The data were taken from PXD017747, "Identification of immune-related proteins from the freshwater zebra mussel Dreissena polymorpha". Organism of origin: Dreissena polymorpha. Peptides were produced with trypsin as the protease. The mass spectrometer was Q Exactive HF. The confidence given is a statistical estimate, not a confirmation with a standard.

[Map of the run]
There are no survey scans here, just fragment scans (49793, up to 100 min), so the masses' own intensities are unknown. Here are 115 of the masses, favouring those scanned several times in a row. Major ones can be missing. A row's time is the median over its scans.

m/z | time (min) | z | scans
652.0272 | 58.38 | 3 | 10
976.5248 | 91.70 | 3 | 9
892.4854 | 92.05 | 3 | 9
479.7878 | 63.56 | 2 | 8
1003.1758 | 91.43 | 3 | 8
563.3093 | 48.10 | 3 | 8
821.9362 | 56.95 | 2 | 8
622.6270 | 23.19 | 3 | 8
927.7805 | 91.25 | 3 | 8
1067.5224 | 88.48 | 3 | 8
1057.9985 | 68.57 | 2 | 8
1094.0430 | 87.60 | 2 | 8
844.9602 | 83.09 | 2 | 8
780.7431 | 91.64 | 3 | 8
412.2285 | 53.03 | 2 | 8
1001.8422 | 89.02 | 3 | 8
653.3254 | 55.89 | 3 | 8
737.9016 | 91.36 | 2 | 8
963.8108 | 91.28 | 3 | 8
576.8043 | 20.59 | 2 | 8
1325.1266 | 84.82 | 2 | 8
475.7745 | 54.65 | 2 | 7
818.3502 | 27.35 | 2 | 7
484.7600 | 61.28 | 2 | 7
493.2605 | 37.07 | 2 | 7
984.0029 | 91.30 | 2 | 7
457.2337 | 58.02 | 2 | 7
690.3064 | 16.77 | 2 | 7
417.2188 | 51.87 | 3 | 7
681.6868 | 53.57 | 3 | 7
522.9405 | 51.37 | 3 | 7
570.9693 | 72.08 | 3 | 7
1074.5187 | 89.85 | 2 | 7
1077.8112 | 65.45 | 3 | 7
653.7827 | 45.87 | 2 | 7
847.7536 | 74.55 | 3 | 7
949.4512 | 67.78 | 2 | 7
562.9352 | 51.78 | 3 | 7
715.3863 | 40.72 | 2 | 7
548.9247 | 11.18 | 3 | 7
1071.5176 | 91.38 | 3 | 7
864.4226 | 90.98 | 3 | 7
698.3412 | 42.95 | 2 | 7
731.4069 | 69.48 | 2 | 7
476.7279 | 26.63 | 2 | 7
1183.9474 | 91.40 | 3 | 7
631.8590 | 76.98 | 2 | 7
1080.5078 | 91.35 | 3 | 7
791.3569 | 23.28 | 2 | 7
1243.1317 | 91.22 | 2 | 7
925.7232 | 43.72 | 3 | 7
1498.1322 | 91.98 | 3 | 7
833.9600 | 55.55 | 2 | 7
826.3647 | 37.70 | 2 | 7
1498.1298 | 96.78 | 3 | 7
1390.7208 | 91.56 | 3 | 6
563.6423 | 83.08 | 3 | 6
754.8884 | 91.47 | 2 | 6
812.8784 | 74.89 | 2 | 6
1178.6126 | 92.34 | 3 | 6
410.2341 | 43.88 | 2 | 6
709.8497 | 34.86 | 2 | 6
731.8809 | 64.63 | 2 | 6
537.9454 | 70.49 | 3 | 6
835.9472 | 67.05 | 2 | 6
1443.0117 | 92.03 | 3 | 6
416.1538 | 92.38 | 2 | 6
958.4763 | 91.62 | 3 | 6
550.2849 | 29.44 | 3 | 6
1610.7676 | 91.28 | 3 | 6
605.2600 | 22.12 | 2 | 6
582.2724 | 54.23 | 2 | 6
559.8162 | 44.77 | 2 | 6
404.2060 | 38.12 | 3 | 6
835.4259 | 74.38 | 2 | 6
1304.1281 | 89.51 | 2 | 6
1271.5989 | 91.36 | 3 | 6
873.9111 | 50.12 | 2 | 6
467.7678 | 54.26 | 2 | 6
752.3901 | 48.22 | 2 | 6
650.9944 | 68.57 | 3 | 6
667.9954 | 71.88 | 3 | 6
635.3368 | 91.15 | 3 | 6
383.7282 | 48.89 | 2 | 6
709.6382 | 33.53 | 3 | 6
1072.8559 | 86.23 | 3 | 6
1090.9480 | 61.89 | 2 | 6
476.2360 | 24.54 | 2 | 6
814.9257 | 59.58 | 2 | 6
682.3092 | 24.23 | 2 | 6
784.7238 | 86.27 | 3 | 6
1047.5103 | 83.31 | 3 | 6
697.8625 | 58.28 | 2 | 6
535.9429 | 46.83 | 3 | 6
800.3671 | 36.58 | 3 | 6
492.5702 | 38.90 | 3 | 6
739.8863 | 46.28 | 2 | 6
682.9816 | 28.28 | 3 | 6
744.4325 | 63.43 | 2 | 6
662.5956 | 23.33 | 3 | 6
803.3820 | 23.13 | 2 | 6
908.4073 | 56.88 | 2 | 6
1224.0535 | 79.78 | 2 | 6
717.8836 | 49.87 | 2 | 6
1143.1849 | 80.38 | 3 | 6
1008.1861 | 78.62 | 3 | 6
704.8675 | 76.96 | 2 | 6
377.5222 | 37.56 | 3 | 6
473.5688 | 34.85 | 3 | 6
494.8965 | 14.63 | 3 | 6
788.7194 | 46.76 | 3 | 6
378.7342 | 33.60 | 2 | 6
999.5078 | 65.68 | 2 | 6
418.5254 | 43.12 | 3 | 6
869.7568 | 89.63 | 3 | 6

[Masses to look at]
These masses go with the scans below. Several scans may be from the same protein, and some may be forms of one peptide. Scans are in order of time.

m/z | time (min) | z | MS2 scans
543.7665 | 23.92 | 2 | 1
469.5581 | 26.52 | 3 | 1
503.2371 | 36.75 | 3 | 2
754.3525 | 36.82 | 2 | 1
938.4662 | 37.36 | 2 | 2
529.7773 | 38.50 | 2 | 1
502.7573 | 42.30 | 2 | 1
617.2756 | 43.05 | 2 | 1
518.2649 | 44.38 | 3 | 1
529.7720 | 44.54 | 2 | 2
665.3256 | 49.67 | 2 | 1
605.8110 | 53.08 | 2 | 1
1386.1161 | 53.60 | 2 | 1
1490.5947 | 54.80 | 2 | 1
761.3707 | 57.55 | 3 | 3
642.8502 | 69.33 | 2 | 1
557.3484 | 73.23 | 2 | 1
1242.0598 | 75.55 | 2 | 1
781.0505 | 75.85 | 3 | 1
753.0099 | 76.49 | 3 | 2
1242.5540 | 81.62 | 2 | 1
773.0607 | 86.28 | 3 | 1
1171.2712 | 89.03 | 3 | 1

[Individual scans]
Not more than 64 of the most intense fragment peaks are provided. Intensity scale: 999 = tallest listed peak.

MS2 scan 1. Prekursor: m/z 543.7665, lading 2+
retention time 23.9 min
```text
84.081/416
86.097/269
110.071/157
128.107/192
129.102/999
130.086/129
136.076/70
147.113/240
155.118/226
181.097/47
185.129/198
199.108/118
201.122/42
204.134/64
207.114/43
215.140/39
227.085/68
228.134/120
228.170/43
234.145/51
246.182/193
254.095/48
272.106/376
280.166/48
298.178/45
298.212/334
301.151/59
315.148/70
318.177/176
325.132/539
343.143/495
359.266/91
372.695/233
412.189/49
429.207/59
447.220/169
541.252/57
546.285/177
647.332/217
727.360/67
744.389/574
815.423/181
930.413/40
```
Best candidate: C[Pyro-carbamidomethyl]KAPTVENGK
Conf.: 0.75
Runners-up: anything else (0.25)
Protein: Sushi, von Willebrand factor type A, EGF and pentraxin domain-containing protein 1 (DPMN_153624, A0A9D4J685), if the peptide is right
Matched peaks:
| m/z | ion |
|---|---|
| 147.113 | y_1 |
| 204.134 | y_2 |
| 318.177 | y_3 |
| 447.220 | y_4 |
| 546.285 | y_5 |
| 647.332 | y_6 |
| 744.389 | y_7 |
| 372.695 | y_7++ |
| 815.423 | y_8 |
| 272.106 | b_2 |
| 343.143 | b_3 |
| 129.102 | y_1-H2O |
| 130.086 | y_1-NH3 |
| 301.151 | y_3-NH3 |
| 429.207 | y_4-H2O |
| 727.360 | y_7-NH3 |
| 254.095 | b_2-H2O |
| 325.132 | b_3-H2O |
| 315.148 | a_3 |
| 181.097 | int PT-H2O |
| 199.108 | int PT |
| 201.122 | int TV |
| 280.166 | int PTV-H2O |
| 298.178 | int PTV |
| 84.081 | Imm-K-NH3 |

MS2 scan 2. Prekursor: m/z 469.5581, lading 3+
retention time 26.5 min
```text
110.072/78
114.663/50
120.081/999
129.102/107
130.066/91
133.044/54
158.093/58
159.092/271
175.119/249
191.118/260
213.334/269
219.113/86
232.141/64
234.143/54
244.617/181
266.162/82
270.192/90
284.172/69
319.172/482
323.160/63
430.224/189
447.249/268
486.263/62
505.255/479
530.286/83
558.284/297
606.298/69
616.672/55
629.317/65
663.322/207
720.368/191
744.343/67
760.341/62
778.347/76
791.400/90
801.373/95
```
Best candidate: R[Methyl]VC[Carbamidomethyl]QADGTWSGR
Conf.: 0.90
Protein: Sushi, von Willebrand factor type A, EGF and pentraxin domain-containing protein 1 (DPMN_153624, A0A9D4J685)
Matched peaks:
| m/z | ion |
|---|---|
| 175.119 | y_1 |
| 232.141 | y_2 |
| 319.172 | y_3 |
| 505.255 | y_4 |
| 606.298 | y_5 |
| 663.322 | y_6 |
| 778.347 | y_7 |
| 270.192 | b_2 |
| 430.224 | b_3 |
| 558.284 | b_4 |
| 629.317 | b_5 |
| 744.343 | b_6 |
| 801.373 | b_7 |
| 158.093 | y_1-NH3 |
| 244.617 | y_4-NH3++ |
| 323.160 | y_6-H2O++ |
| 760.341 | y_7-H2O |
| 530.286 | a_4 |
| 133.044 | Imm-C(cam) |
| 159.092 | Imm-W |

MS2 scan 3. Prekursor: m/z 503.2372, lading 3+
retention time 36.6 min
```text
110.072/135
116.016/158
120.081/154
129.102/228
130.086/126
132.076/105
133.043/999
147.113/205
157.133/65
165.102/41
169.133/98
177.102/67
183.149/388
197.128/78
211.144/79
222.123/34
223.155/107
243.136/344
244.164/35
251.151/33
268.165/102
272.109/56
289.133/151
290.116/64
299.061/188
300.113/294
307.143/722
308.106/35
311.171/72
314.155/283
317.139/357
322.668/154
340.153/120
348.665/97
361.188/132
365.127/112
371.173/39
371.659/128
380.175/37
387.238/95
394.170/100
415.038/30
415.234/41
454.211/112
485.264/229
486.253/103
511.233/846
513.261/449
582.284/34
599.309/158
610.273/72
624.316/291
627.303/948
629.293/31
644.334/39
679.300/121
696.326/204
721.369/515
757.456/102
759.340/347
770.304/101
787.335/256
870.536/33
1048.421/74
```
Best candidate: C[Carbamidomethyl]RPVNC[Carbamidomethyl]PIGFC[Carbamidomethyl]K
Conf.: 0.99
Protein: Sushi, von Willebrand factor type A, EGF and pentraxin domain-containing protein 1 (DPMN_153624, A0A9D4J685)
Matched peaks:
| m/z | ion |
|---|---|
| 147.113 | y_1 |
| 307.143 | y_2 |
| 454.211 | y_3 |
| 511.233 | y_4 |
| 624.316 | y_5 |
| 721.369 | y_6 |
| 361.188 | y_6++ |
| 317.139 | b_2 |
| 513.261 | b_4 |
| 627.303 | b_5 |
| 314.155 | b_5++ |
| 787.335 | b_6 |
| 394.170 | b_6++ |
| 129.102 | y_1-H2O |
| 130.086 | y_1-NH3 |
| 289.133 | y_2-H2O |
| 290.116 | y_2-NH3 |
| 300.113 | b_2-NH3 |
| 610.273 | b_5-NH3 |
| 770.304 | b_6-NH3 |
| 133.043 | a_1 |
| 485.264 | a_4 |
| 599.309 | a_5 |
| 759.340 | a_6 |
| 169.133 | int PV-CO |
| 183.149 | int PI-CO |
| 197.128 | int PV |
| 211.144 | int PI |
| 268.165 | int PIG |
| 308.106 | int FC[Carbamidomethyl] |
| 311.171 | int PVN |
| 365.127 | int GFC[Carbamidomethyl] |
| 371.173 | int C[Carbamidomethyl]PI |
| 415.234 | int PIGF |
| 120.081 | Imm-F |

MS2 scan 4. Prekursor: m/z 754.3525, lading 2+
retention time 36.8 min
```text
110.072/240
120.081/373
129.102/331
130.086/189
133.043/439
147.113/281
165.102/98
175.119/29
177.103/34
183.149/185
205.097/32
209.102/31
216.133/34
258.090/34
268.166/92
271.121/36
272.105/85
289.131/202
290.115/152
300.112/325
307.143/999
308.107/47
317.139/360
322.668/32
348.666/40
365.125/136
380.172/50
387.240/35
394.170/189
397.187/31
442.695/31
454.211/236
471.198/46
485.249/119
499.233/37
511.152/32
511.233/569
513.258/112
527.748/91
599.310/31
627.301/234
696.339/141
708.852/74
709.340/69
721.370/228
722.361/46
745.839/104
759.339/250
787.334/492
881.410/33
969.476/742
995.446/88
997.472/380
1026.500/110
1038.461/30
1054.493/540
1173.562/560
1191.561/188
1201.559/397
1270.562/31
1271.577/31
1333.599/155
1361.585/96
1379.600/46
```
The same neutral mass as scan 3, at another charge and at about the same time. The peaks in common include that scan's b_5, b_6, b_6++, y_1, y_2, y_3, y_4 and y_6.
Best candidate: C[Carbamidomethyl]RPVNC[Carbamidomethyl]PIGFC[Carbamidomethyl]K
Conf.: 0.99
Protein: Sushi, von Willebrand factor type A, EGF and pentraxin domain-containing protein 1 (DPMN_153624, A0A9D4J685)
Matched peaks:
| m/z | ion |
|---|---|
| 147.113 | y_1 |
| 307.143 | y_2 |
| 454.211 | y_3 |
| 511.233 | y_4 |
| 721.370 | y_6 |
| 881.410 | y_7 |
| 995.446 | y_8 |
| 1191.561 | y_10 |
| 317.139 | b_2 |
| 513.258 | b_4 |
| 627.301 | b_5 |
| 787.334 | b_6 |
| 394.170 | b_6++ |
| 442.695 | b_7++ |
| 997.472 | b_8 |
| 499.233 | b_8++ |
| 1054.493 | b_9 |
| 527.748 | b_9++ |
| 1201.559 | b_10 |
| 1361.585 | b_11 |
| 129.102 | y_1-H2O |
| 130.086 | y_1-NH3 |
| 289.131 | y_2-H2O |
| 290.115 | y_2-NH3 |
| 300.112 | b_2-NH3 |
| 133.043 | a_1 |
| 599.310 | a_5 |
| 759.339 | a_6 |
| 969.476 | a_8 |
| 1026.500 | a_9 |
| 1173.562 | a_10 |
| 1333.599 | a_11 |
| 745.839 | prec-NH3++ |
| 177.103 | int GF-CO |
| 205.097 | int GF |
| 258.090 | int C[Carbamidomethyl]P |
| 268.166 | int PIG |
| 308.107 | int FC[Carbamidomethyl] |
| 365.125 | int GFC[Carbamidomethyl] |
| 471.198 | int PVNC[Carbamidomethyl] |
| 120.081 | Imm-F |

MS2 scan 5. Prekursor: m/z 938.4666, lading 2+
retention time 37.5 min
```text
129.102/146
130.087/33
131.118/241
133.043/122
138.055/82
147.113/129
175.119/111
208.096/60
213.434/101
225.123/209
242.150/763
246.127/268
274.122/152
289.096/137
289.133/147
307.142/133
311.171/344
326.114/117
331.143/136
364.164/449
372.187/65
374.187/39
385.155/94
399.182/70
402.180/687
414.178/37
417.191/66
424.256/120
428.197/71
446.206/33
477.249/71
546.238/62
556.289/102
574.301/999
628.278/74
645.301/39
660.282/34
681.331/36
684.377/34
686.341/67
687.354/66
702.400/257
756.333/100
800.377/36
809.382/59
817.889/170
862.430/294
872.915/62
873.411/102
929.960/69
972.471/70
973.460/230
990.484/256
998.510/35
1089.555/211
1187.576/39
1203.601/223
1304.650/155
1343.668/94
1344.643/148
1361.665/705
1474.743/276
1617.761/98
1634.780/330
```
Best candidate: IQC[Carbamidomethyl]LGTNVQC[Carbamidomethyl]KPIGC[Carbamidomethyl]K
Conf.: 0.99
Protein: Sushi, von Willebrand factor type A, EGF and pentraxin domain-containing protein 1 (DPMN_153624, A0A9D4J685)
Matched peaks:
| m/z | ion |
|---|---|
| 147.113 | y_1 |
| 307.142 | y_2 |
| 364.164 | y_3 |
| 477.249 | y_4 |
| 574.301 | y_5 |
| 702.400 | y_6 |
| 862.430 | y_7 |
| 990.484 | y_8 |
| 1089.555 | y_9 |
| 1203.601 | y_10 |
| 1304.650 | y_11 |
| 1361.665 | y_12 |
| 681.331 | y_12++ |
| 1474.743 | y_13 |
| 1634.780 | y_14 |
| 817.889 | y_14++ |
| 242.150 | b_2 |
| 402.180 | b_3 |
| 129.102 | y_1-H2O |
| 130.087 | y_1-NH3 |
| 289.133 | y_2-H2O |
| 973.460 | y_8-NH3 |
| 1343.668 | y_12-H2O |
| 1344.643 | y_12-NH3 |
| 1617.761 | y_14-NH3 |
| 809.382 | y_14-NH3++ |
| 872.915 | y_15-H2O++ |
| 873.411 | y_15-NH3++ |
| 225.123 | b_2-NH3 |
| 385.155 | b_3-NH3 |
| 374.187 | a_3 |
| 929.960 | prec-NH3++ |
| 246.127 | int C[Carbamidomethyl]L-CO |
| 274.122 | int C[Carbamidomethyl]L |
| 289.096 | int QC[Carbamidomethyl] |
| 331.143 | int C[Carbamidomethyl]LG |
| 372.187 | int GTNV |
| 417.191 | int QC[Carbamidomethyl]K |
| 428.197 | int PIGC[Carbamidomethyl] |
| 133.043 | Imm-C(cam) |

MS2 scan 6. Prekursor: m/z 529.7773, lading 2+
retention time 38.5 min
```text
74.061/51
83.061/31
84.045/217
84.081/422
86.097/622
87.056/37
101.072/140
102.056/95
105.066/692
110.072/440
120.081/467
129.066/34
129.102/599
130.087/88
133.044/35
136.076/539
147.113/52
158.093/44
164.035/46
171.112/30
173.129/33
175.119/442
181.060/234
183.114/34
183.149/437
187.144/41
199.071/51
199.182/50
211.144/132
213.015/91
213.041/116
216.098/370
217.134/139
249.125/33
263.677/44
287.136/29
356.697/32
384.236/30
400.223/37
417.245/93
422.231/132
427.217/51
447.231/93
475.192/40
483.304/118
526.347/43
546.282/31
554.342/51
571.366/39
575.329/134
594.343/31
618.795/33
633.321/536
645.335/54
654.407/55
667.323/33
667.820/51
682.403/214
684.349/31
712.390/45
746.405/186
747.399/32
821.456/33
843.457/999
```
Best candidate: SQPISELER
Conf.: 0.99
Protein: Dipeptidyl peptidase 3 (DPMN_086530, A0A9D4QVA4)
Matched peaks:
| m/z | ion |
|---|---|
| 175.119 | y_1 |
| 417.245 | y_3 |
| 633.321 | y_5 |
| 746.405 | y_6 |
| 843.457 | y_7 |
| 422.231 | y_7++ |
| 216.098 | b_2 |
| 158.093 | y_1-NH3 |
| 287.136 | y_2-NH3 |
| 400.223 | y_3-NH3 |
| 199.071 | b_2-NH3 |
| 427.217 | int PISE |
| 84.045 | Imm-E-H2O |
| 86.097 | Imm-L/I |
| 101.072 | Imm-Q |
| 102.056 | Imm-E |

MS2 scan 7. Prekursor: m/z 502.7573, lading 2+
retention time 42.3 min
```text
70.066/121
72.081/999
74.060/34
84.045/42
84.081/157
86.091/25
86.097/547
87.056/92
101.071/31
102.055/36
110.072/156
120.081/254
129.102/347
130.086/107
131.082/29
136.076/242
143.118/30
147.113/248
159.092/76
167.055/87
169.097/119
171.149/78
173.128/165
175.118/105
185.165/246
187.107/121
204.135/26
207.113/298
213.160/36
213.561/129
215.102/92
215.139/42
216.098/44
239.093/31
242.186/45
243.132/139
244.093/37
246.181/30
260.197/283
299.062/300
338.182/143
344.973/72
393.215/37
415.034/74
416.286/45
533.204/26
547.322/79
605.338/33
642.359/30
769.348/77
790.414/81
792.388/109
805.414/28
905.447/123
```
Best candidate: VDNEMGVLK
Conf.: 0.99
Protein: Sushi, von Willebrand factor type A, EGF and pentraxin domain-containing protein 1 (DPMN_153624, A0A9D4J685)
Matched peaks:
| m/z | ion |
|---|---|
| 147.113 | y_1 |
| 260.197 | y_2 |
| 416.286 | y_4 |
| 547.322 | y_5 |
| 790.414 | y_7 |
| 905.447 | y_8 |
| 215.102 | b_2 |
| 129.102 | y_1-H2O |
| 130.086 | y_1-NH3 |
| 242.186 | y_2-H2O |
| 187.107 | a_2 |
| 72.081 | Imm-V |
| 84.045 | Imm-E-H2O |
| 84.081 | Imm-K-NH3 |
| 86.097 | Imm-L/I |
| 87.056 | Imm-N |
| 102.055 | Imm-E |

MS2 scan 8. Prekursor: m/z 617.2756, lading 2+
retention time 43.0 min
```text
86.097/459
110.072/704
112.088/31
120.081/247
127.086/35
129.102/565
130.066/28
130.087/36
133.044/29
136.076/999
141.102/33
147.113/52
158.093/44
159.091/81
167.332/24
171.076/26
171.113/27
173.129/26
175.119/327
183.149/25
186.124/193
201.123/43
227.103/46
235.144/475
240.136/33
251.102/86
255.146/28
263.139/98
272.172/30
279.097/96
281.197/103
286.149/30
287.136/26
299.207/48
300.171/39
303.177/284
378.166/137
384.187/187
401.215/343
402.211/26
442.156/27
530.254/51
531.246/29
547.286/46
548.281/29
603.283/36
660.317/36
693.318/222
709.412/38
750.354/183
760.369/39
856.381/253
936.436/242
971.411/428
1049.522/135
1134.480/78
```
Best candidate: VYDYYEPER
Conf.: 0.99
Protein: Uncharacterized protein (DPMN_059409, A0A9D4C424)
Matched peaks:
| m/z | ion |
|---|---|
| 175.119 | y_1 |
| 401.215 | y_3 |
| 530.254 | y_4 |
| 693.318 | y_5 |
| 856.381 | y_6 |
| 971.411 | y_7 |
| 1134.480 | y_8 |
| 263.139 | b_2 |
| 378.166 | b_3 |
| 158.093 | y_1-NH3 |
| 286.149 | y_2-H2O |
| 287.136 | y_2-NH3 |
| 384.187 | y_3-NH3 |
| 235.144 | a_2 |
| 227.103 | int EP |
| 251.102 | int YD-CO |
| 279.097 | int YD |
| 112.088 | Imm-R-NH3 |
| 136.076 | Imm-Y |
Likely also present: GKLWFQGDQR (2+), giving b_2 186.124, b_3 299.207, y_2 303.177, y_5 603.283, y_6 750.354, y_7 936.436, y_8 1049.522

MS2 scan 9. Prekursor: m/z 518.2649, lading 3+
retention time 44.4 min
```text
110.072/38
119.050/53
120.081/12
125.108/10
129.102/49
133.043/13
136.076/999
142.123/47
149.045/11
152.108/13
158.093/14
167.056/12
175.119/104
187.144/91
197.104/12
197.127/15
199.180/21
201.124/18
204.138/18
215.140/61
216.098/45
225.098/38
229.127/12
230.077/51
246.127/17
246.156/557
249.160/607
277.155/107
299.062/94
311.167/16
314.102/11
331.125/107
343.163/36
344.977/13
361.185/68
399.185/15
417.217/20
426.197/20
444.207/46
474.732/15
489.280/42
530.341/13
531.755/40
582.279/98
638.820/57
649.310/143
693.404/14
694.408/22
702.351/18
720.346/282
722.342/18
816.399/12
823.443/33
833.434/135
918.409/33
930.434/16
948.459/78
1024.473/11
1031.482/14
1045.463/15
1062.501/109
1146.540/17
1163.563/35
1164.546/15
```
Best candidate: YILTNDLAC[Carbamidomethyl]KDAR
Conf.: 0.99
Protein: Sushi, von Willebrand factor type A, EGF and pentraxin domain-containing protein 1 (DPMN_153624, A0A9D4J685)
Matched peaks:
| m/z | ion |
|---|---|
| 175.119 | y_1 |
| 246.156 | y_2 |
| 361.185 | y_3 |
| 489.280 | y_4 |
| 649.310 | y_5 |
| 417.217 | y_7++ |
| 948.459 | y_8 |
| 474.732 | y_8++ |
| 1062.501 | y_9 |
| 531.755 | y_9++ |
| 582.279 | y_10++ |
| 638.820 | y_11++ |
| 277.155 | b_2 |
| 833.434 | b_7 |
| 158.093 | y_1-NH3 |
| 229.127 | y_2-NH3 |
| 1045.463 | y_9-NH3 |
| 702.351 | b_6-H2O |
| 249.160 | a_2 |
| 187.144 | int LT-CO |
| 197.127 | int LT-H2O |
| 215.140 | int LT |
| 216.098 | int TN |
| 230.077 | int ND |
| 331.125 | int TND |
| 343.163 | int NDL |
| 444.207 | int LTND |
| 133.043 | Imm-C(cam) |
| 136.076 | Imm-Y |

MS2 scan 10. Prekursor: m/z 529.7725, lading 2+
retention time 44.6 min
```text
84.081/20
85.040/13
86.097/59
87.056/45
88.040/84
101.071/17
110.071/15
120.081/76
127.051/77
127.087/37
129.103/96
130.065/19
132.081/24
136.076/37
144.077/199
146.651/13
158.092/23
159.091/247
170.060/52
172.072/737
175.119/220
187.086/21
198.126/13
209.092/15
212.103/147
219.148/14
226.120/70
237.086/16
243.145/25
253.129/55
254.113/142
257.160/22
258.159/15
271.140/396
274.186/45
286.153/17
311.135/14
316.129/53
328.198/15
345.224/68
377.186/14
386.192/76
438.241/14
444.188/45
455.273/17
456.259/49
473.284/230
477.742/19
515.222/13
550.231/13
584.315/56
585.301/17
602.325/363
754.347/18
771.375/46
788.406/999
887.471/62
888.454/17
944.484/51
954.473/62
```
Best candidate: NGVWEQAVR
Conf.: 0.99
Protein: Sushi, von Willebrand factor type A, EGF and pentraxin domain-containing protein 1 (DPMN_153624, A0A9D4J685)
Matched peaks:
| m/z | ion |
|---|---|
| 175.119 | y_1 |
| 274.186 | y_2 |
| 345.224 | y_3 |
| 473.284 | y_4 |
| 602.325 | y_5 |
| 788.406 | y_6 |
| 887.471 | y_7 |
| 172.072 | b_2 |
| 271.140 | b_3 |
| 158.092 | y_1-NH3 |
| 257.160 | y_2-NH3 |
| 328.198 | y_3-NH3 |
| 455.273 | y_4-H2O |
| 456.259 | y_4-NH3 |
| 584.315 | y_5-H2O |
| 585.301 | y_5-NH3 |
| 771.375 | y_6-NH3 |
| 386.192 | y_6-NH3++ |
| 253.129 | b_3-H2O |
| 254.113 | b_3-NH3 |
| 87.056 | a_1 |
| 144.077 | a_2 |
| 243.145 | a_3 |
| 258.159 | int VW-CO |
| 286.153 | int VW |
| 316.129 | int WE |
| 444.188 | int WEQ |
| 515.222 | int WEQA |
| 101.071 | Imm-Q |
| 159.091 | Imm-W |

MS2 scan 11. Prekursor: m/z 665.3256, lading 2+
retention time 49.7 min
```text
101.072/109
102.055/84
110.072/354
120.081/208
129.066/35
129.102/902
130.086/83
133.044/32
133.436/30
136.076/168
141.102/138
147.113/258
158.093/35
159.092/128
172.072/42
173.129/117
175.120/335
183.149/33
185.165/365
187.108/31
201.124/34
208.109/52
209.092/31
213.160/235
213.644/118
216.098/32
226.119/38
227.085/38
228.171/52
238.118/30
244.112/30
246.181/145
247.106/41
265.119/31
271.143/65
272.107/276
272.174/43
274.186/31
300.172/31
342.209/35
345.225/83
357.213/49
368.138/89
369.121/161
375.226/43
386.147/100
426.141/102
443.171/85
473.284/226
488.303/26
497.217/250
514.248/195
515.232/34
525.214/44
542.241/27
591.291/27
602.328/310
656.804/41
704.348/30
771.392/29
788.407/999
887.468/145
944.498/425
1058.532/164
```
Compared with scan 10, this peptide measures about 271.11 Da heavier. The peaks in common include scan 10's y_1, y_2, y_3, y_4, y_5, y_6 and y_7. Moved by the same mass: that scan's b_2 to 443.171 (b_4 here), b_3 to 542.241 (b_5 here).
Best candidate: C[Pyro-carbamidomethyl]KNGVWEQAVR
Conf.: 0.75
Runners-up: anything else (0.25)
Protein: Sushi, von Willebrand factor type A, EGF and pentraxin domain-containing protein 1 (DPMN_153624, A0A9D4J685), if the peptide is right
Matched peaks:
| m/z | ion |
|---|---|
| 175.120 | y_1 |
| 274.186 | y_2 |
| 345.225 | y_3 |
| 473.284 | y_4 |
| 602.328 | y_5 |
| 788.407 | y_6 |
| 887.468 | y_7 |
| 944.498 | y_8 |
| 1058.532 | y_9 |
| 272.107 | b_2 |
| 386.147 | b_3 |
| 443.171 | b_4 |
| 542.241 | b_5 |
| 158.093 | y_1-NH3 |
| 368.138 | b_3-H2O |
| 369.121 | b_3-NH3 |
| 426.141 | b_4-NH3 |
| 525.214 | b_5-NH3 |
| 244.112 | a_2 |
| 514.248 | a_5 |
| 656.804 | prec-NH3++ |
| 172.072 | int NG |
| 271.143 | int NGV |
| 101.072 | Imm-Q |
| 102.055 | Imm-E |
| 159.092 | Imm-W |

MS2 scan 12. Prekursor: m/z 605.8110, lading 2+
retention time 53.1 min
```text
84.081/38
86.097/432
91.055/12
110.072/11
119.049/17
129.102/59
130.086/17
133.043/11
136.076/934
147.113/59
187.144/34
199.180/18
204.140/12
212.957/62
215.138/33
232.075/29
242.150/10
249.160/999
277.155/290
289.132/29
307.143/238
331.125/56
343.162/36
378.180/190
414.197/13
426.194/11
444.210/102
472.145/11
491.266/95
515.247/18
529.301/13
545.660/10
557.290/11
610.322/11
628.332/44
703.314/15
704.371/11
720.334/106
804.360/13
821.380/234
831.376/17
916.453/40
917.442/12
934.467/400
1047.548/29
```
Relative to scan 9, the neutral mass is about 342.17 Da lighter. Shared peaks include that scan's b_2. Moved by the same mass: that scan's y_4 to 147.113 (y_1 here), y_5 to 307.143 (y_2 here), y_9 to 720.334 (y_6 here).
Best candidate: YILTNDLAC[Carbamidomethyl]K
Conf.: 0.99
Protein: Sushi, von Willebrand factor type A, EGF and pentraxin domain-containing protein 1 (DPMN_153624, A0A9D4J685)
Matched peaks:
| m/z | ion |
|---|---|
| 147.113 | y_1 |
| 307.143 | y_2 |
| 378.180 | y_3 |
| 491.266 | y_4 |
| 720.334 | y_6 |
| 821.380 | y_7 |
| 934.467 | y_8 |
| 1047.548 | y_9 |
| 277.155 | b_2 |
| 129.102 | y_1-H2O |
| 130.086 | y_1-NH3 |
| 289.132 | y_2-H2O |
| 703.314 | y_6-NH3 |
| 804.360 | y_7-NH3 |
| 916.453 | y_8-H2O |
| 917.442 | y_8-NH3 |
| 249.160 | a_2 |
| 187.144 | int LT-CO |
| 215.138 | int LT |
| 232.075 | int AC[Carbamidomethyl] |
| 331.125 | int TND |
| 343.162 | int NDL |
| 414.197 | int NDLA |
| 444.210 | int LTND |
| 84.081 | Imm-K-NH3 |
| 86.097 | Imm-L/I |
| 133.043 | Imm-C(cam) |
| 136.076 | Imm-Y |

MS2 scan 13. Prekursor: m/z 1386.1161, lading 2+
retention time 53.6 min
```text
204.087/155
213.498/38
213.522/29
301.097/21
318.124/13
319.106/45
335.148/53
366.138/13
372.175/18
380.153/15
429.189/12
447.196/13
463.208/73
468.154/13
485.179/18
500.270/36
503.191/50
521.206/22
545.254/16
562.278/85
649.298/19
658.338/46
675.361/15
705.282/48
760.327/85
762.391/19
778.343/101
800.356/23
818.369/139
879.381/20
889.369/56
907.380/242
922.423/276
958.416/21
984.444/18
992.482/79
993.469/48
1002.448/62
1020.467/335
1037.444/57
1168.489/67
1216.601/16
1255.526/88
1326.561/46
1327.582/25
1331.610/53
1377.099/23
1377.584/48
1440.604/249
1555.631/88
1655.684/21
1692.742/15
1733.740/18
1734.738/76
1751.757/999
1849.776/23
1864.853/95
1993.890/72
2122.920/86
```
Best candidate: TTC[Carbamidomethyl]GTKEEIPVDNASMDC[Carbamidomethyl]SIVQC[Carbamidomethyl]R
Conf.: 0.75
Runners-up: anything else (0.25)
Matched peaks:
| m/z | ion |
|---|---|
| 335.148 | y_2 |
| 463.208 | y_3 |
| 562.278 | y_4 |
| 675.361 | y_5 |
| 762.391 | y_6 |
| 922.423 | y_7 |
| 1037.444 | y_8 |
| 1168.489 | y_9 |
| 1255.526 | y_10 |
| 1326.561 | y_11 |
| 1440.604 | y_12 |
| 1555.631 | y_13 |
| 1751.757 | y_15 |
| 1864.853 | y_16 |
| 1993.890 | y_17 |
| 2122.920 | y_18 |
| 521.206 | b_5 |
| 649.298 | b_6 |
| 778.343 | b_7 |
| 907.380 | b_8 |
| 1020.467 | b_9 |
| 1216.601 | b_11 |
| 1331.610 | b_12 |
| 1734.738 | b_16 |
| 1849.776 | b_17 |
| 318.124 | y_2-NH3 |
| 545.254 | y_4-NH3 |
| 658.338 | y_5-NH3 |
| 1733.740 | y_15-H2O |
| 503.191 | b_5-H2O |
| 760.327 | b_7-H2O |
| 889.369 | b_8-H2O |
| 1002.448 | b_9-H2O |
| 1377.099 | prec-H2O++ |
| 1377.584 | prec-NH3++ |
| 301.097 | int TC[Carbamidomethyl]G-H2O |
| 319.106 | int TC[Carbamidomethyl]G |
| 372.175 | int EEI |
| 500.270 | int KEEI |

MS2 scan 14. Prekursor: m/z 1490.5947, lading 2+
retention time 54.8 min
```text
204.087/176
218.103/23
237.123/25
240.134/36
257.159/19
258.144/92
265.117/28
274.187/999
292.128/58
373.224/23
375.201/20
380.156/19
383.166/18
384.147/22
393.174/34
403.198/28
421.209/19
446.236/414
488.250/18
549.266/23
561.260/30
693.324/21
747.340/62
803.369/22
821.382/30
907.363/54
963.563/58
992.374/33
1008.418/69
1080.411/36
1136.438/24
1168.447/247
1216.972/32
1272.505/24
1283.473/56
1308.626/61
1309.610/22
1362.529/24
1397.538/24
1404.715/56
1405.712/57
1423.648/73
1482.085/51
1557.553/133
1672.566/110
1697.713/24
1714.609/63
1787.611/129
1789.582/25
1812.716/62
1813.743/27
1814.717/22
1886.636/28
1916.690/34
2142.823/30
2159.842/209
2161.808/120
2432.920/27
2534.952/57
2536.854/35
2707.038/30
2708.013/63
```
Best candidate: GVTYQSGQPFKDDC[Carbamidomethyl]NDC[Carbamidomethyl]TC[Carbamidomethyl]WDGDVR
Conf.: 0.99
Protein: Sushi, von Willebrand factor type A, EGF and pentraxin domain-containing protein 1 (DPMN_153624, A0A9D4J685)
Matched peaks:
| m/z | ion |
|---|---|
| 274.187 | y_2 |
| 446.236 | y_4 |
| 561.260 | y_5 |
| 747.340 | y_6 |
| 907.363 | y_7 |
| 1008.418 | y_8 |
| 1168.447 | y_9 |
| 1283.473 | y_10 |
| 1397.538 | y_11 |
| 1557.553 | y_12 |
| 1672.566 | y_13 |
| 1787.611 | y_14 |
| 2159.842 | y_17 |
| 1080.411 | y_17++ |
| 258.144 | b_3 |
| 421.209 | b_4 |
| 549.266 | b_5 |
| 693.324 | b_7 |
| 821.382 | b_8 |
| 1308.626 | b_12 |
| 1423.648 | b_13 |
| 1697.713 | b_15 |
| 1812.716 | b_16 |
| 2534.952 | b_21 |
| 2707.038 | b_23 |
| 257.159 | y_2-NH3 |
| 2142.823 | y_17-NH3 |
| 240.134 | b_3-H2O |
| 403.198 | b_4-H2O |
| 803.369 | b_8-H2O |
| 1482.085 | prec-NH3++ |
| 237.123 | int TY-CO |
| 265.117 | int TY |
| 292.128 | int YQ |
| 373.224 | int PFK |
| 393.174 | int TYQ |
| 488.250 | int PFKD |

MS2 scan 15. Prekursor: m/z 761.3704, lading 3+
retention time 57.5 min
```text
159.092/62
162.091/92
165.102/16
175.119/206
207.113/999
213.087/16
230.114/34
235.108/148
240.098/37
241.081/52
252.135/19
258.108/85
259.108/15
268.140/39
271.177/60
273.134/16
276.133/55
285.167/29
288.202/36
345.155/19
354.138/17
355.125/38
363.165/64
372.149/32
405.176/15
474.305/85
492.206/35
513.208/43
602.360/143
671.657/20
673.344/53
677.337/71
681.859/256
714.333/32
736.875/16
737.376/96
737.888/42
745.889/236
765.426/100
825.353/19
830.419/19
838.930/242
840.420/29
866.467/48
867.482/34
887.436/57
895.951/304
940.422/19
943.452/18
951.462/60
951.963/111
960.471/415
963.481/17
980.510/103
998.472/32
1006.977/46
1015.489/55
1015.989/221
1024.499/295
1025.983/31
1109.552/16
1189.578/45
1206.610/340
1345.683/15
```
Best candidate: SFQENWQRPENTYQSVIR
Conf.: 0.99
Protein: Sushi, von Willebrand factor type A, EGF and pentraxin domain-containing protein 1 (DPMN_153624, A0A9D4J685)
Matched peaks:
| m/z | ion |
|---|---|
| 175.119 | y_1 |
| 288.202 | y_2 |
| 474.305 | y_4 |
| 602.360 | y_5 |
| 765.426 | y_6 |
| 866.467 | y_7 |
| 980.510 | y_8 |
| 1109.552 | y_9 |
| 1206.610 | y_10 |
| 681.859 | y_11++ |
| 745.889 | y_12++ |
| 838.930 | y_13++ |
| 895.951 | y_14++ |
| 960.471 | y_15++ |
| 1024.499 | y_16++ |
| 235.108 | b_2 |
| 363.165 | b_3 |
| 492.206 | b_4 |
| 271.177 | y_2-NH3 |
| 963.481 | y_8-NH3 |
| 1189.578 | y_10-NH3 |
| 1345.683 | y_11-NH3 |
| 673.344 | y_11-NH3++ |
| 736.875 | y_12-H2O++ |
| 737.376 | y_12-NH3++ |
| 830.419 | y_13-NH3++ |
| 887.436 | y_14-NH3++ |
| 951.462 | y_15-H2O++ |
| 951.963 | y_15-NH3++ |
| 1015.489 | y_16-H2O++ |
| 1015.989 | y_16-NH3++ |
| 345.155 | b_3-H2O |
| 207.113 | a_2 |
| 230.114 | int QE-CO |
| 240.098 | int QE-H2O |
| 258.108 | int QE |
| 276.133 | int FQ |
| 285.167 | int QR |
| 354.138 | int QEN-H2O |
| 372.149 | int QEN |
| 405.176 | int FQE |
| 159.092 | Imm-W |

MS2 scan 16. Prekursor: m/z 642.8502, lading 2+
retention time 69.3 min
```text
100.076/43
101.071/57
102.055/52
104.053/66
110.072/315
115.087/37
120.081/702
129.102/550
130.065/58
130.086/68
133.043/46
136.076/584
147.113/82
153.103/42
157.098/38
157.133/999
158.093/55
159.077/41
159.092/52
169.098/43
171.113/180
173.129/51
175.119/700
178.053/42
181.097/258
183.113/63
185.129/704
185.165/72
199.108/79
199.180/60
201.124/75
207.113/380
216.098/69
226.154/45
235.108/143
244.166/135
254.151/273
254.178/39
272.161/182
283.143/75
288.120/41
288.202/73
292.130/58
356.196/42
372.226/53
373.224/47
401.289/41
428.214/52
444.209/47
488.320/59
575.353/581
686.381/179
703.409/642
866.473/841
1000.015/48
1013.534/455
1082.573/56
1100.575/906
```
Best candidate: ALSFYQSSILR
Conf.: 0.99
Protein: Uncharacterized protein (DPMN_059409, A0A9D4C424)
Matched peaks:
| m/z | ion |
|---|---|
| 175.119 | y_1 |
| 288.202 | y_2 |
| 401.289 | y_3 |
| 488.320 | y_4 |
| 575.353 | y_5 |
| 703.409 | y_6 |
| 866.473 | y_7 |
| 1013.534 | y_8 |
| 1100.575 | y_9 |
| 185.129 | b_2 |
| 272.161 | b_3 |
| 158.093 | y_1-NH3 |
| 686.381 | y_6-NH3 |
| 1082.573 | y_9-H2O |
| 254.151 | b_3-H2O |
| 157.133 | a_2 |
| 244.166 | a_3 |
| 173.129 | int LS-CO |
| 183.113 | int LS-H2O |
| 201.124 | int LS |
| 207.113 | int SF-CO |
| 216.098 | int QS |
| 235.108 | int SF |
| 292.130 | int YQ |
| 101.071 | Imm-Q |
| 120.081 | Imm-F |
| 136.076 | Imm-Y |

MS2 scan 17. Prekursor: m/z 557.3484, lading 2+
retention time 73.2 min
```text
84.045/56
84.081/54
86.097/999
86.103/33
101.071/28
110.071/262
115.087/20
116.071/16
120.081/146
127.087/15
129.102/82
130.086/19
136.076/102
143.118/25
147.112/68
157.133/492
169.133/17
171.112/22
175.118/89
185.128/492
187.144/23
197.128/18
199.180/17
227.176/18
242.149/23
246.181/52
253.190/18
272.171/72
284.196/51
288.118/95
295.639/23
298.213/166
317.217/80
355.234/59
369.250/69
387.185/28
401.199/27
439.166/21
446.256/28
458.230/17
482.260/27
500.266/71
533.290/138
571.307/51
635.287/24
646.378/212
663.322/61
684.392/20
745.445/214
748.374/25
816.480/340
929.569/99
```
Best candidate: none found

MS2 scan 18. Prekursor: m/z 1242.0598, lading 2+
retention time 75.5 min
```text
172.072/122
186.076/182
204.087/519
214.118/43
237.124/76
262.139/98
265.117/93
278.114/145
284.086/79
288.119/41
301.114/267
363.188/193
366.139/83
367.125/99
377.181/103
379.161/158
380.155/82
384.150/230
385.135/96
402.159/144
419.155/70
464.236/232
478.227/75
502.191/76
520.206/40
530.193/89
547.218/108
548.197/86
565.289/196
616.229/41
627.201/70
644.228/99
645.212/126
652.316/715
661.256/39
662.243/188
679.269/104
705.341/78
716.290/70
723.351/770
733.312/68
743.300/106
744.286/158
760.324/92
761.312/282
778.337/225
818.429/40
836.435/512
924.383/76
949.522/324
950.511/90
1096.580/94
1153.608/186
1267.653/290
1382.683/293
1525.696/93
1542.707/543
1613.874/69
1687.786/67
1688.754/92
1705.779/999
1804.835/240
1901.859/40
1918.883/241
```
Best candidate: NGETYNVYC[Carbamidomethyl]DNGFLLASTTTDK
Conf.: 0.99
Protein: Sushi, von Willebrand factor type A, EGF and pentraxin domain-containing protein 1 (DPMN_153624, A0A9D4J685)
Matched peaks:
| m/z | ion |
|---|---|
| 262.139 | y_2 |
| 363.188 | y_3 |
| 464.236 | y_4 |
| 565.289 | y_5 |
| 652.316 | y_6 |
| 723.351 | y_7 |
| 836.435 | y_8 |
| 949.522 | y_9 |
| 1096.580 | y_10 |
| 1153.608 | y_11 |
| 1267.653 | y_12 |
| 1382.683 | y_13 |
| 1542.707 | y_14 |
| 1705.779 | y_15 |
| 1804.835 | y_16 |
| 1918.883 | y_17 |
| 172.072 | b_2 |
| 301.114 | b_3 |
| 402.159 | b_4 |
| 679.269 | b_6 |
| 778.337 | b_7 |
| 705.341 | y_7-H2O |
| 818.429 | y_8-H2O |
| 1525.696 | y_14-NH3 |
| 1688.754 | y_15-NH3 |
| 1901.859 | y_17-NH3 |
| 284.086 | b_3-NH3 |
| 384.150 | b_4-H2O |
| 385.135 | b_4-NH3 |
| 547.218 | b_5-H2O |
| 548.197 | b_5-NH3 |
| 661.256 | b_6-H2O |
| 662.243 | b_6-NH3 |
| 760.324 | b_7-H2O |
| 761.312 | b_7-NH3 |
| 924.383 | b_8-NH3 |
| 214.118 | int NV |
| 237.124 | int TY-CO |
| 265.117 | int TY |
| 278.114 | int YN |
| 288.119 | int GET |
| 377.181 | int YNV |
| 379.161 | int TYN |
| 478.227 | int TYNV |

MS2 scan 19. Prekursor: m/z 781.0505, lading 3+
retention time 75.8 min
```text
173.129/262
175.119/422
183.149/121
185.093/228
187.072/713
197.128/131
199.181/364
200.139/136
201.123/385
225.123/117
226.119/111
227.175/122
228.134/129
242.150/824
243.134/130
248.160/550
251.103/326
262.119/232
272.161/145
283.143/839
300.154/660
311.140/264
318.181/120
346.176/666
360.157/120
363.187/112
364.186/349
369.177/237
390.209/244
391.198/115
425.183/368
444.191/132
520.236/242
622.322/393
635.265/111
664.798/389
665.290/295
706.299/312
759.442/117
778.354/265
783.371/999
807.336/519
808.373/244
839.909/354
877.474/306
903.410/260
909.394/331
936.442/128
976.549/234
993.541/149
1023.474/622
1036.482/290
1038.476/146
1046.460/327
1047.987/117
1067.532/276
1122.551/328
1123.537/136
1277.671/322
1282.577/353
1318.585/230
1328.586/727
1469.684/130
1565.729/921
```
Best candidate: DAIYSILPSVC[Carbamidomethyl]VSQADMKDTK
Conf.: 0.75
Runners-up: anything else (0.25)
Matched peaks:
| m/z | ion |
|---|---|
| 248.160 | y_2 |
| 363.187 | y_3 |
| 622.322 | y_5 |
| 369.177 | y_6++ |
| 936.442 | y_8 |
| 1023.474 | y_9 |
| 1122.551 | y_10 |
| 1282.577 | y_11 |
| 1565.729 | y_14 |
| 783.371 | y_14++ |
| 839.909 | y_15++ |
| 187.072 | b_2 |
| 300.154 | b_3 |
| 272.161 | a_3 |
| 346.176 | int IYS-H2O |
| 364.186 | int IYS |
| 444.191 | int PSVC[Carbamidomethyl] |

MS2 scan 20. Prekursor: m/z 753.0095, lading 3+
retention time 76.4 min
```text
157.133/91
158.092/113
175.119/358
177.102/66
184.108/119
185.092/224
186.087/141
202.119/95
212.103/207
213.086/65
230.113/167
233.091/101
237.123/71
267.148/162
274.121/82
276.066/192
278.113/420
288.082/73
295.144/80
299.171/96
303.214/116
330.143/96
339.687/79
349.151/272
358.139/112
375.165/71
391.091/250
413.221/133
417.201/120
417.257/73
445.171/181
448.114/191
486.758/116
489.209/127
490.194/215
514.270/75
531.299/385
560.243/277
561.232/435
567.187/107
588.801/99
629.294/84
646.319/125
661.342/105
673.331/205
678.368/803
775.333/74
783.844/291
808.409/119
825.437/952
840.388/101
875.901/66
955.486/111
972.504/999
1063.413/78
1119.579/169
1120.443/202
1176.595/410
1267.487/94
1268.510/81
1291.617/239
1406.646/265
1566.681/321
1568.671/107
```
Best candidate: QTYNAIC[Carbamidomethyl]DDGFFFFNNKR
Conf.: 0.99
Protein: Sushi, von Willebrand factor type A, EGF and pentraxin domain-containing protein 1 (DPMN_153624, A0A9D4J685)
Matched peaks:
| m/z | ion |
|---|---|
| 175.119 | y_1 |
| 303.214 | y_2 |
| 417.257 | y_3 |
| 531.299 | y_4 |
| 678.368 | y_5 |
| 339.687 | y_5++ |
| 825.437 | y_6 |
| 413.221 | y_6++ |
| 972.504 | y_7 |
| 486.758 | y_7++ |
| 1119.579 | y_8 |
| 1176.595 | y_9 |
| 588.801 | y_9++ |
| 1291.617 | y_10 |
| 646.319 | y_10++ |
| 1406.646 | y_11 |
| 1566.681 | y_12 |
| 783.844 | y_12++ |
| 840.388 | y_13++ |
| 875.901 | y_14++ |
| 230.113 | b_2 |
| 158.092 | y_1-NH3 |
| 514.270 | y_4-NH3 |
| 661.342 | y_5-NH3 |
| 808.409 | y_6-NH3 |
| 955.486 | y_7-NH3 |
| 775.333 | y_12-NH3++ |
| 212.103 | b_2-H2O |
| 213.086 | b_2-NH3 |
| 375.165 | b_3-H2O |
| 489.209 | b_4-H2O |
| 490.194 | b_4-NH3 |
| 560.243 | b_5-H2O |
| 561.232 | b_5-NH3 |
| 673.331 | b_6-H2O |
| 1063.413 | b_9-H2O |
| 1120.443 | b_10-H2O |
| 202.119 | a_2 |
| 186.087 | int NA |
| 267.148 | int FF-CO |
| 274.121 | int IC[Carbamidomethyl] |
| 276.066 | int C[Carbamidomethyl]D |
| 278.113 | int YN |
| 288.082 | int DDG |
| 295.144 | int FF |
| 299.171 | int NAI |
| 349.151 | int YNA |
| 391.091 | int C[Carbamidomethyl]DD |
| 448.114 | int C[Carbamidomethyl]DDG |

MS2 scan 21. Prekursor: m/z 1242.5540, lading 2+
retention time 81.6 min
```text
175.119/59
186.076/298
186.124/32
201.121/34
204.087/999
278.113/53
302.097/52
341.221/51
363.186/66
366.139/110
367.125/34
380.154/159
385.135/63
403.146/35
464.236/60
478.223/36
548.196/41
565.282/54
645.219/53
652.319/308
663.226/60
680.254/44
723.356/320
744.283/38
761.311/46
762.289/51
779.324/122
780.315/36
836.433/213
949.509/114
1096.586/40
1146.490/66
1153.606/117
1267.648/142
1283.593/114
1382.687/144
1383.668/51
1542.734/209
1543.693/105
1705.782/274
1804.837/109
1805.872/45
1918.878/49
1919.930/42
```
Against scan 18, the neutral mass is about 0.99 Da heavier. Recurring here: scan 18's y_9, y_10, y_11, y_12, y_13, y_15, y_16 and y_17. Moved by the same mass: that scan's b_3 to 302.097, b_4 to 403.146, b_6 to 680.254, b_7 to 779.324.
Best candidate: N[Deamidated]GETYNVYC[Carbamidomethyl]DNGFLLASTTTDK
Conf.: 0.95
Protein: Sushi, von Willebrand factor type A, EGF and pentraxin domain-containing protein 1 (DPMN_153624, A0A9D4J685)
Matched peaks:
| m/z | ion |
|---|---|
| 363.186 | y_3 |
| 464.236 | y_4 |
| 565.282 | y_5 |
| 652.319 | y_6 |
| 723.356 | y_7 |
| 836.433 | y_8 |
| 949.509 | y_9 |
| 1096.586 | y_10 |
| 1153.606 | y_11 |
| 1267.648 | y_12 |
| 1382.687 | y_13 |
| 1705.782 | y_15 |
| 1804.837 | y_16 |
| 1918.878 | y_17 |
| 302.097 | b_3 |
| 403.146 | b_4 |
| 680.254 | b_6 |
| 779.324 | b_7 |
| 385.135 | b_4-H2O |
| 548.196 | b_5-H2O |
| 663.226 | b_6-NH3 |
| 761.311 | b_7-H2O |
| 762.289 | b_7-NH3 |
| 278.113 | int YN |

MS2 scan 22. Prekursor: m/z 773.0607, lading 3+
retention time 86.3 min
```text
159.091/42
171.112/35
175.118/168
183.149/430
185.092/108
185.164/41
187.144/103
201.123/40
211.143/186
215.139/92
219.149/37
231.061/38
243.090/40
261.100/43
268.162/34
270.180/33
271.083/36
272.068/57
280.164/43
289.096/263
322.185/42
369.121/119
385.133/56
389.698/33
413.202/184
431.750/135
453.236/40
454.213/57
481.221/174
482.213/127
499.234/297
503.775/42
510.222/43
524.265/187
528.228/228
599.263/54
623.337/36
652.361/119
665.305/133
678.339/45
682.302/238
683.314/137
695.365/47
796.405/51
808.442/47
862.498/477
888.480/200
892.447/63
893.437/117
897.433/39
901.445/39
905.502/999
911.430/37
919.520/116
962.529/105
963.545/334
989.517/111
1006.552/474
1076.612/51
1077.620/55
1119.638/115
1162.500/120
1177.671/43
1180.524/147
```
Best candidate: QC[Carbamidomethyl]PLPSIDDATITPIK[Carbamyl]AMFR
Conf.: 0.90
Protein: Sushi, von Willebrand factor type A, EGF and pentraxin domain-containing protein 1 (DPMN_153624, A0A9D4J685)
Matched peaks:
| m/z | ion |
|---|---|
| 175.118 | y_1 |
| 322.185 | y_2 |
| 453.236 | y_3 |
| 524.265 | y_4 |
| 695.365 | y_5 |
| 808.442 | y_6 |
| 905.502 | y_7 |
| 1006.552 | y_8 |
| 503.775 | y_8++ |
| 1119.638 | y_9 |
| 289.096 | b_2 |
| 499.234 | b_4 |
| 683.314 | b_6 |
| 796.405 | b_7 |
| 911.430 | b_8 |
| 678.339 | y_5-NH3 |
| 888.480 | y_7-NH3 |
| 989.517 | y_8-NH3 |
| 901.445 | y_16-NH3++ |
| 271.083 | b_2-H2O |
| 272.068 | b_2-NH3 |
| 369.121 | b_3-NH3 |
| 481.221 | b_4-H2O |
| 482.213 | b_4-NH3 |
| 665.305 | b_6-H2O |
| 1180.524 | b_11-H2O |
| 261.100 | a_2 |
| 183.149 | int PL-CO |
| 185.092 | int PS |
| 187.144 | int TI-CO |
| 201.123 | int SI |
| 211.143 | int PL |
| 215.139 | int TI |
| 231.061 | int DD |
| 413.202 | int PSID |
| 528.228 | int PSIDD |
| 599.263 | int PSIDDA |
| 623.337 | int PLPSID |

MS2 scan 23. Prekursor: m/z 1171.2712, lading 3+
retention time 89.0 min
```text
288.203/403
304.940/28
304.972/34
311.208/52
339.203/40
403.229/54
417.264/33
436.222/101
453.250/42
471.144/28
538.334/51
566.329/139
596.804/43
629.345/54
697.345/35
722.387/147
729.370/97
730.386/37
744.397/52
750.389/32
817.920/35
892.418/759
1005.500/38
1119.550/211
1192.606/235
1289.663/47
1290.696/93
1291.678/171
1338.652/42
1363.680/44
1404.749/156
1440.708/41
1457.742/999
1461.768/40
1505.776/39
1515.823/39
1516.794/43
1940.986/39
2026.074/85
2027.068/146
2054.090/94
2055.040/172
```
Best candidate: FLRPDFTSLDVLTFGSSGIPAGINIPNYDDIR via the M+1 peak
Conf.: 0.90
Protein: Dipeptidyl peptidase 3 (DPMN_086530, A0A9D4QVA4)
Matched peaks:
| m/z | ion |
|---|---|
| 288.203 | y_2 |
| 403.229 | y_3 |
| 892.418 | y_7 |
| 1005.500 | y_8 |
| 1119.550 | y_9 |
| 1289.663 | y_11 |
| 1457.742 | y_13 |
| 729.370 | y_13++ |
| 417.264 | b_3 |
| 629.345 | b_5 |
| 1192.606 | b_10 |
| 596.804 | b_10++ |
| 1291.678 | b_11 |
| 1404.749 | b_12 |
| 1505.776 | b_13 |
| 1940.986 | b_18 |
| 2054.090 | b_19 |
| 1440.708 | y_13-NH3 |
| 744.397 | b_13-H2O++ |
| 817.920 | b_14-H2O++ |
| 2026.074 | a_19 |
| 339.203 | int GIPA |
| 453.250 | int PAGIN |
| 566.329 | int PAGINI |
| 2027.068 | a_19 13C |

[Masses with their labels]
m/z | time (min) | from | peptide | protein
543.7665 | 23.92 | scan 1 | C[Pyro-carbamidomethyl]KAPTVENGK (uncertain) | Sushi, von Willebrand factor type A, EGF and pentraxin domain-containing protein 1 (A0A9D4J685), if the peptide is right
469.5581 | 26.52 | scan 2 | R[Methyl]VC[Carbamidomethyl]QADGTWSGR | Sushi, von Willebrand factor type A, EGF and pentraxin domain-containing protein 1 (A0A9D4J685)
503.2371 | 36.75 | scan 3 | C[Carbamidomethyl]RPVNC[Carbamidomethyl]PIGFC[Carbamidomethyl]K | Sushi, von Willebrand factor type A, EGF and pentraxin domain-containing protein 1 (A0A9D4J685)
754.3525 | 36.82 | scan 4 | C[Carbamidomethyl]RPVNC[Carbamidomethyl]PIGFC[Carbamidomethyl]K | Sushi, von Willebrand factor type A, EGF and pentraxin domain-containing protein 1 (A0A9D4J685)
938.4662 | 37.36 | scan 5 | IQC[Carbamidomethyl]LGTNVQC[Carbamidomethyl]KPIGC[Carbamidomethyl]K | Sushi, von Willebrand factor type A, EGF and pentraxin domain-containing protein 1 (A0A9D4J685)
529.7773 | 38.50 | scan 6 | SQPISELER | Dipeptidyl peptidase 3 (A0A9D4QVA4)
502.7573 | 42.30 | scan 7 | VDNEMGVLK | Sushi, von Willebrand factor type A, EGF and pentraxin domain-containing protein 1 (A0A9D4J685)
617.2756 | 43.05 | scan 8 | VYDYYEPER | Uncharacterized protein (A0A9D4C424)
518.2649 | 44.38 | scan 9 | YILTNDLAC[Carbamidomethyl]KDAR | Sushi, von Willebrand factor type A, EGF and pentraxin domain-containing protein 1 (A0A9D4J685)
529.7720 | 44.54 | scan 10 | NGVWEQAVR | Sushi, von Willebrand factor type A, EGF and pentraxin domain-containing protein 1 (A0A9D4J685)
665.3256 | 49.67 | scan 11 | C[Pyro-carbamidomethyl]KNGVWEQAVR (uncertain) | Sushi, von Willebrand factor type A, EGF and pentraxin domain-containing protein 1 (A0A9D4J685), if the peptide is right
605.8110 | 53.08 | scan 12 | YILTNDLAC[Carbamidomethyl]K | Sushi, von Willebrand factor type A, EGF and pentraxin domain-containing protein 1 (A0A9D4J685)
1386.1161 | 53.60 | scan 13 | TTC[Carbamidomethyl]GTKEEIPVDNASMDC[Carbamidomethyl]SIVQC[Carbamidomethyl]R (uncertain) | -
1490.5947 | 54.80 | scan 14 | GVTYQSGQPFKDDC[Carbamidomethyl]NDC[Carbamidomethyl]TC[Carbamidomethyl]WDGDVR | Sushi, von Willebrand factor type A, EGF and pentraxin domain-containing protein 1 (A0A9D4J685)
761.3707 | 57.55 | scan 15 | SFQENWQRPENTYQSVIR | Sushi, von Willebrand factor type A, EGF and pentraxin domain-containing protein 1 (A0A9D4J685)
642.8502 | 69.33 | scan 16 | ALSFYQSSILR | Uncharacterized protein (A0A9D4C424)
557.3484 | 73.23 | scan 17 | unassigned | -
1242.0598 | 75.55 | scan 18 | NGETYNVYC[Carbamidomethyl]DNGFLLASTTTDK | Sushi, von Willebrand factor type A, EGF and pentraxin domain-containing protein 1 (A0A9D4J685)
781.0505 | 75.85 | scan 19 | DAIYSILPSVC[Carbamidomethyl]VSQADMKDTK (uncertain) | -
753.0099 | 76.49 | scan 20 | QTYNAIC[Carbamidomethyl]DDGFFFFNNKR | Sushi, von Willebrand factor type A, EGF and pentraxin domain-containing protein 1 (A0A9D4J685)
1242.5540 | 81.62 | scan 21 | N[Deamidated]GETYNVYC[Carbamidomethyl]DNGFLLASTTTDK | Sushi, von Willebrand factor type A, EGF and pentraxin domain-containing protein 1 (A0A9D4J685)
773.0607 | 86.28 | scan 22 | QC[Carbamidomethyl]PLPSIDDATITPIK[Carbamyl]AMFR | Sushi, von Willebrand factor type A, EGF and pentraxin domain-containing protein 1 (A0A9D4J685)
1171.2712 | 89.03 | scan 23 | FLRPDFTSLDVLTFGSSGIPAGINIPNYDDIR via the M+1 peak | Dipeptidyl peptidase 3 (A0A9D4QVA4)

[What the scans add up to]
- Scans 2, 3, 4, 5, 7, 9, 10, 12, 14, 15, 18, 20, 21 and 22: 12 peptides of Sushi, von Willebrand factor type A, EGF and pentraxin domain-containing protein 1 (DPMN_153624, A0A9D4J685). These scans cover residues 154-171, 188-199, 282-303, 439-456, 472-480, 488-500, 703-711, 715-734, 975-990, 1072-1083 and 1265-1289 of its 1313 residues. Scans 1 and 11 may belong here too.
- Scans 6 and 23: 2 peptides of Dipeptidyl peptidase 3 (DPMN_086530, A0A9D4QVA4). These scans cover residues 91-99 and 394-425 of its 459 residues.
- Scans 8 and 16: 2 peptides of Uncharacterized protein (DPMN_059409, A0A9D4C424). These scans cover residues 1391-1399 and 1402-1412 of its 2813 residues.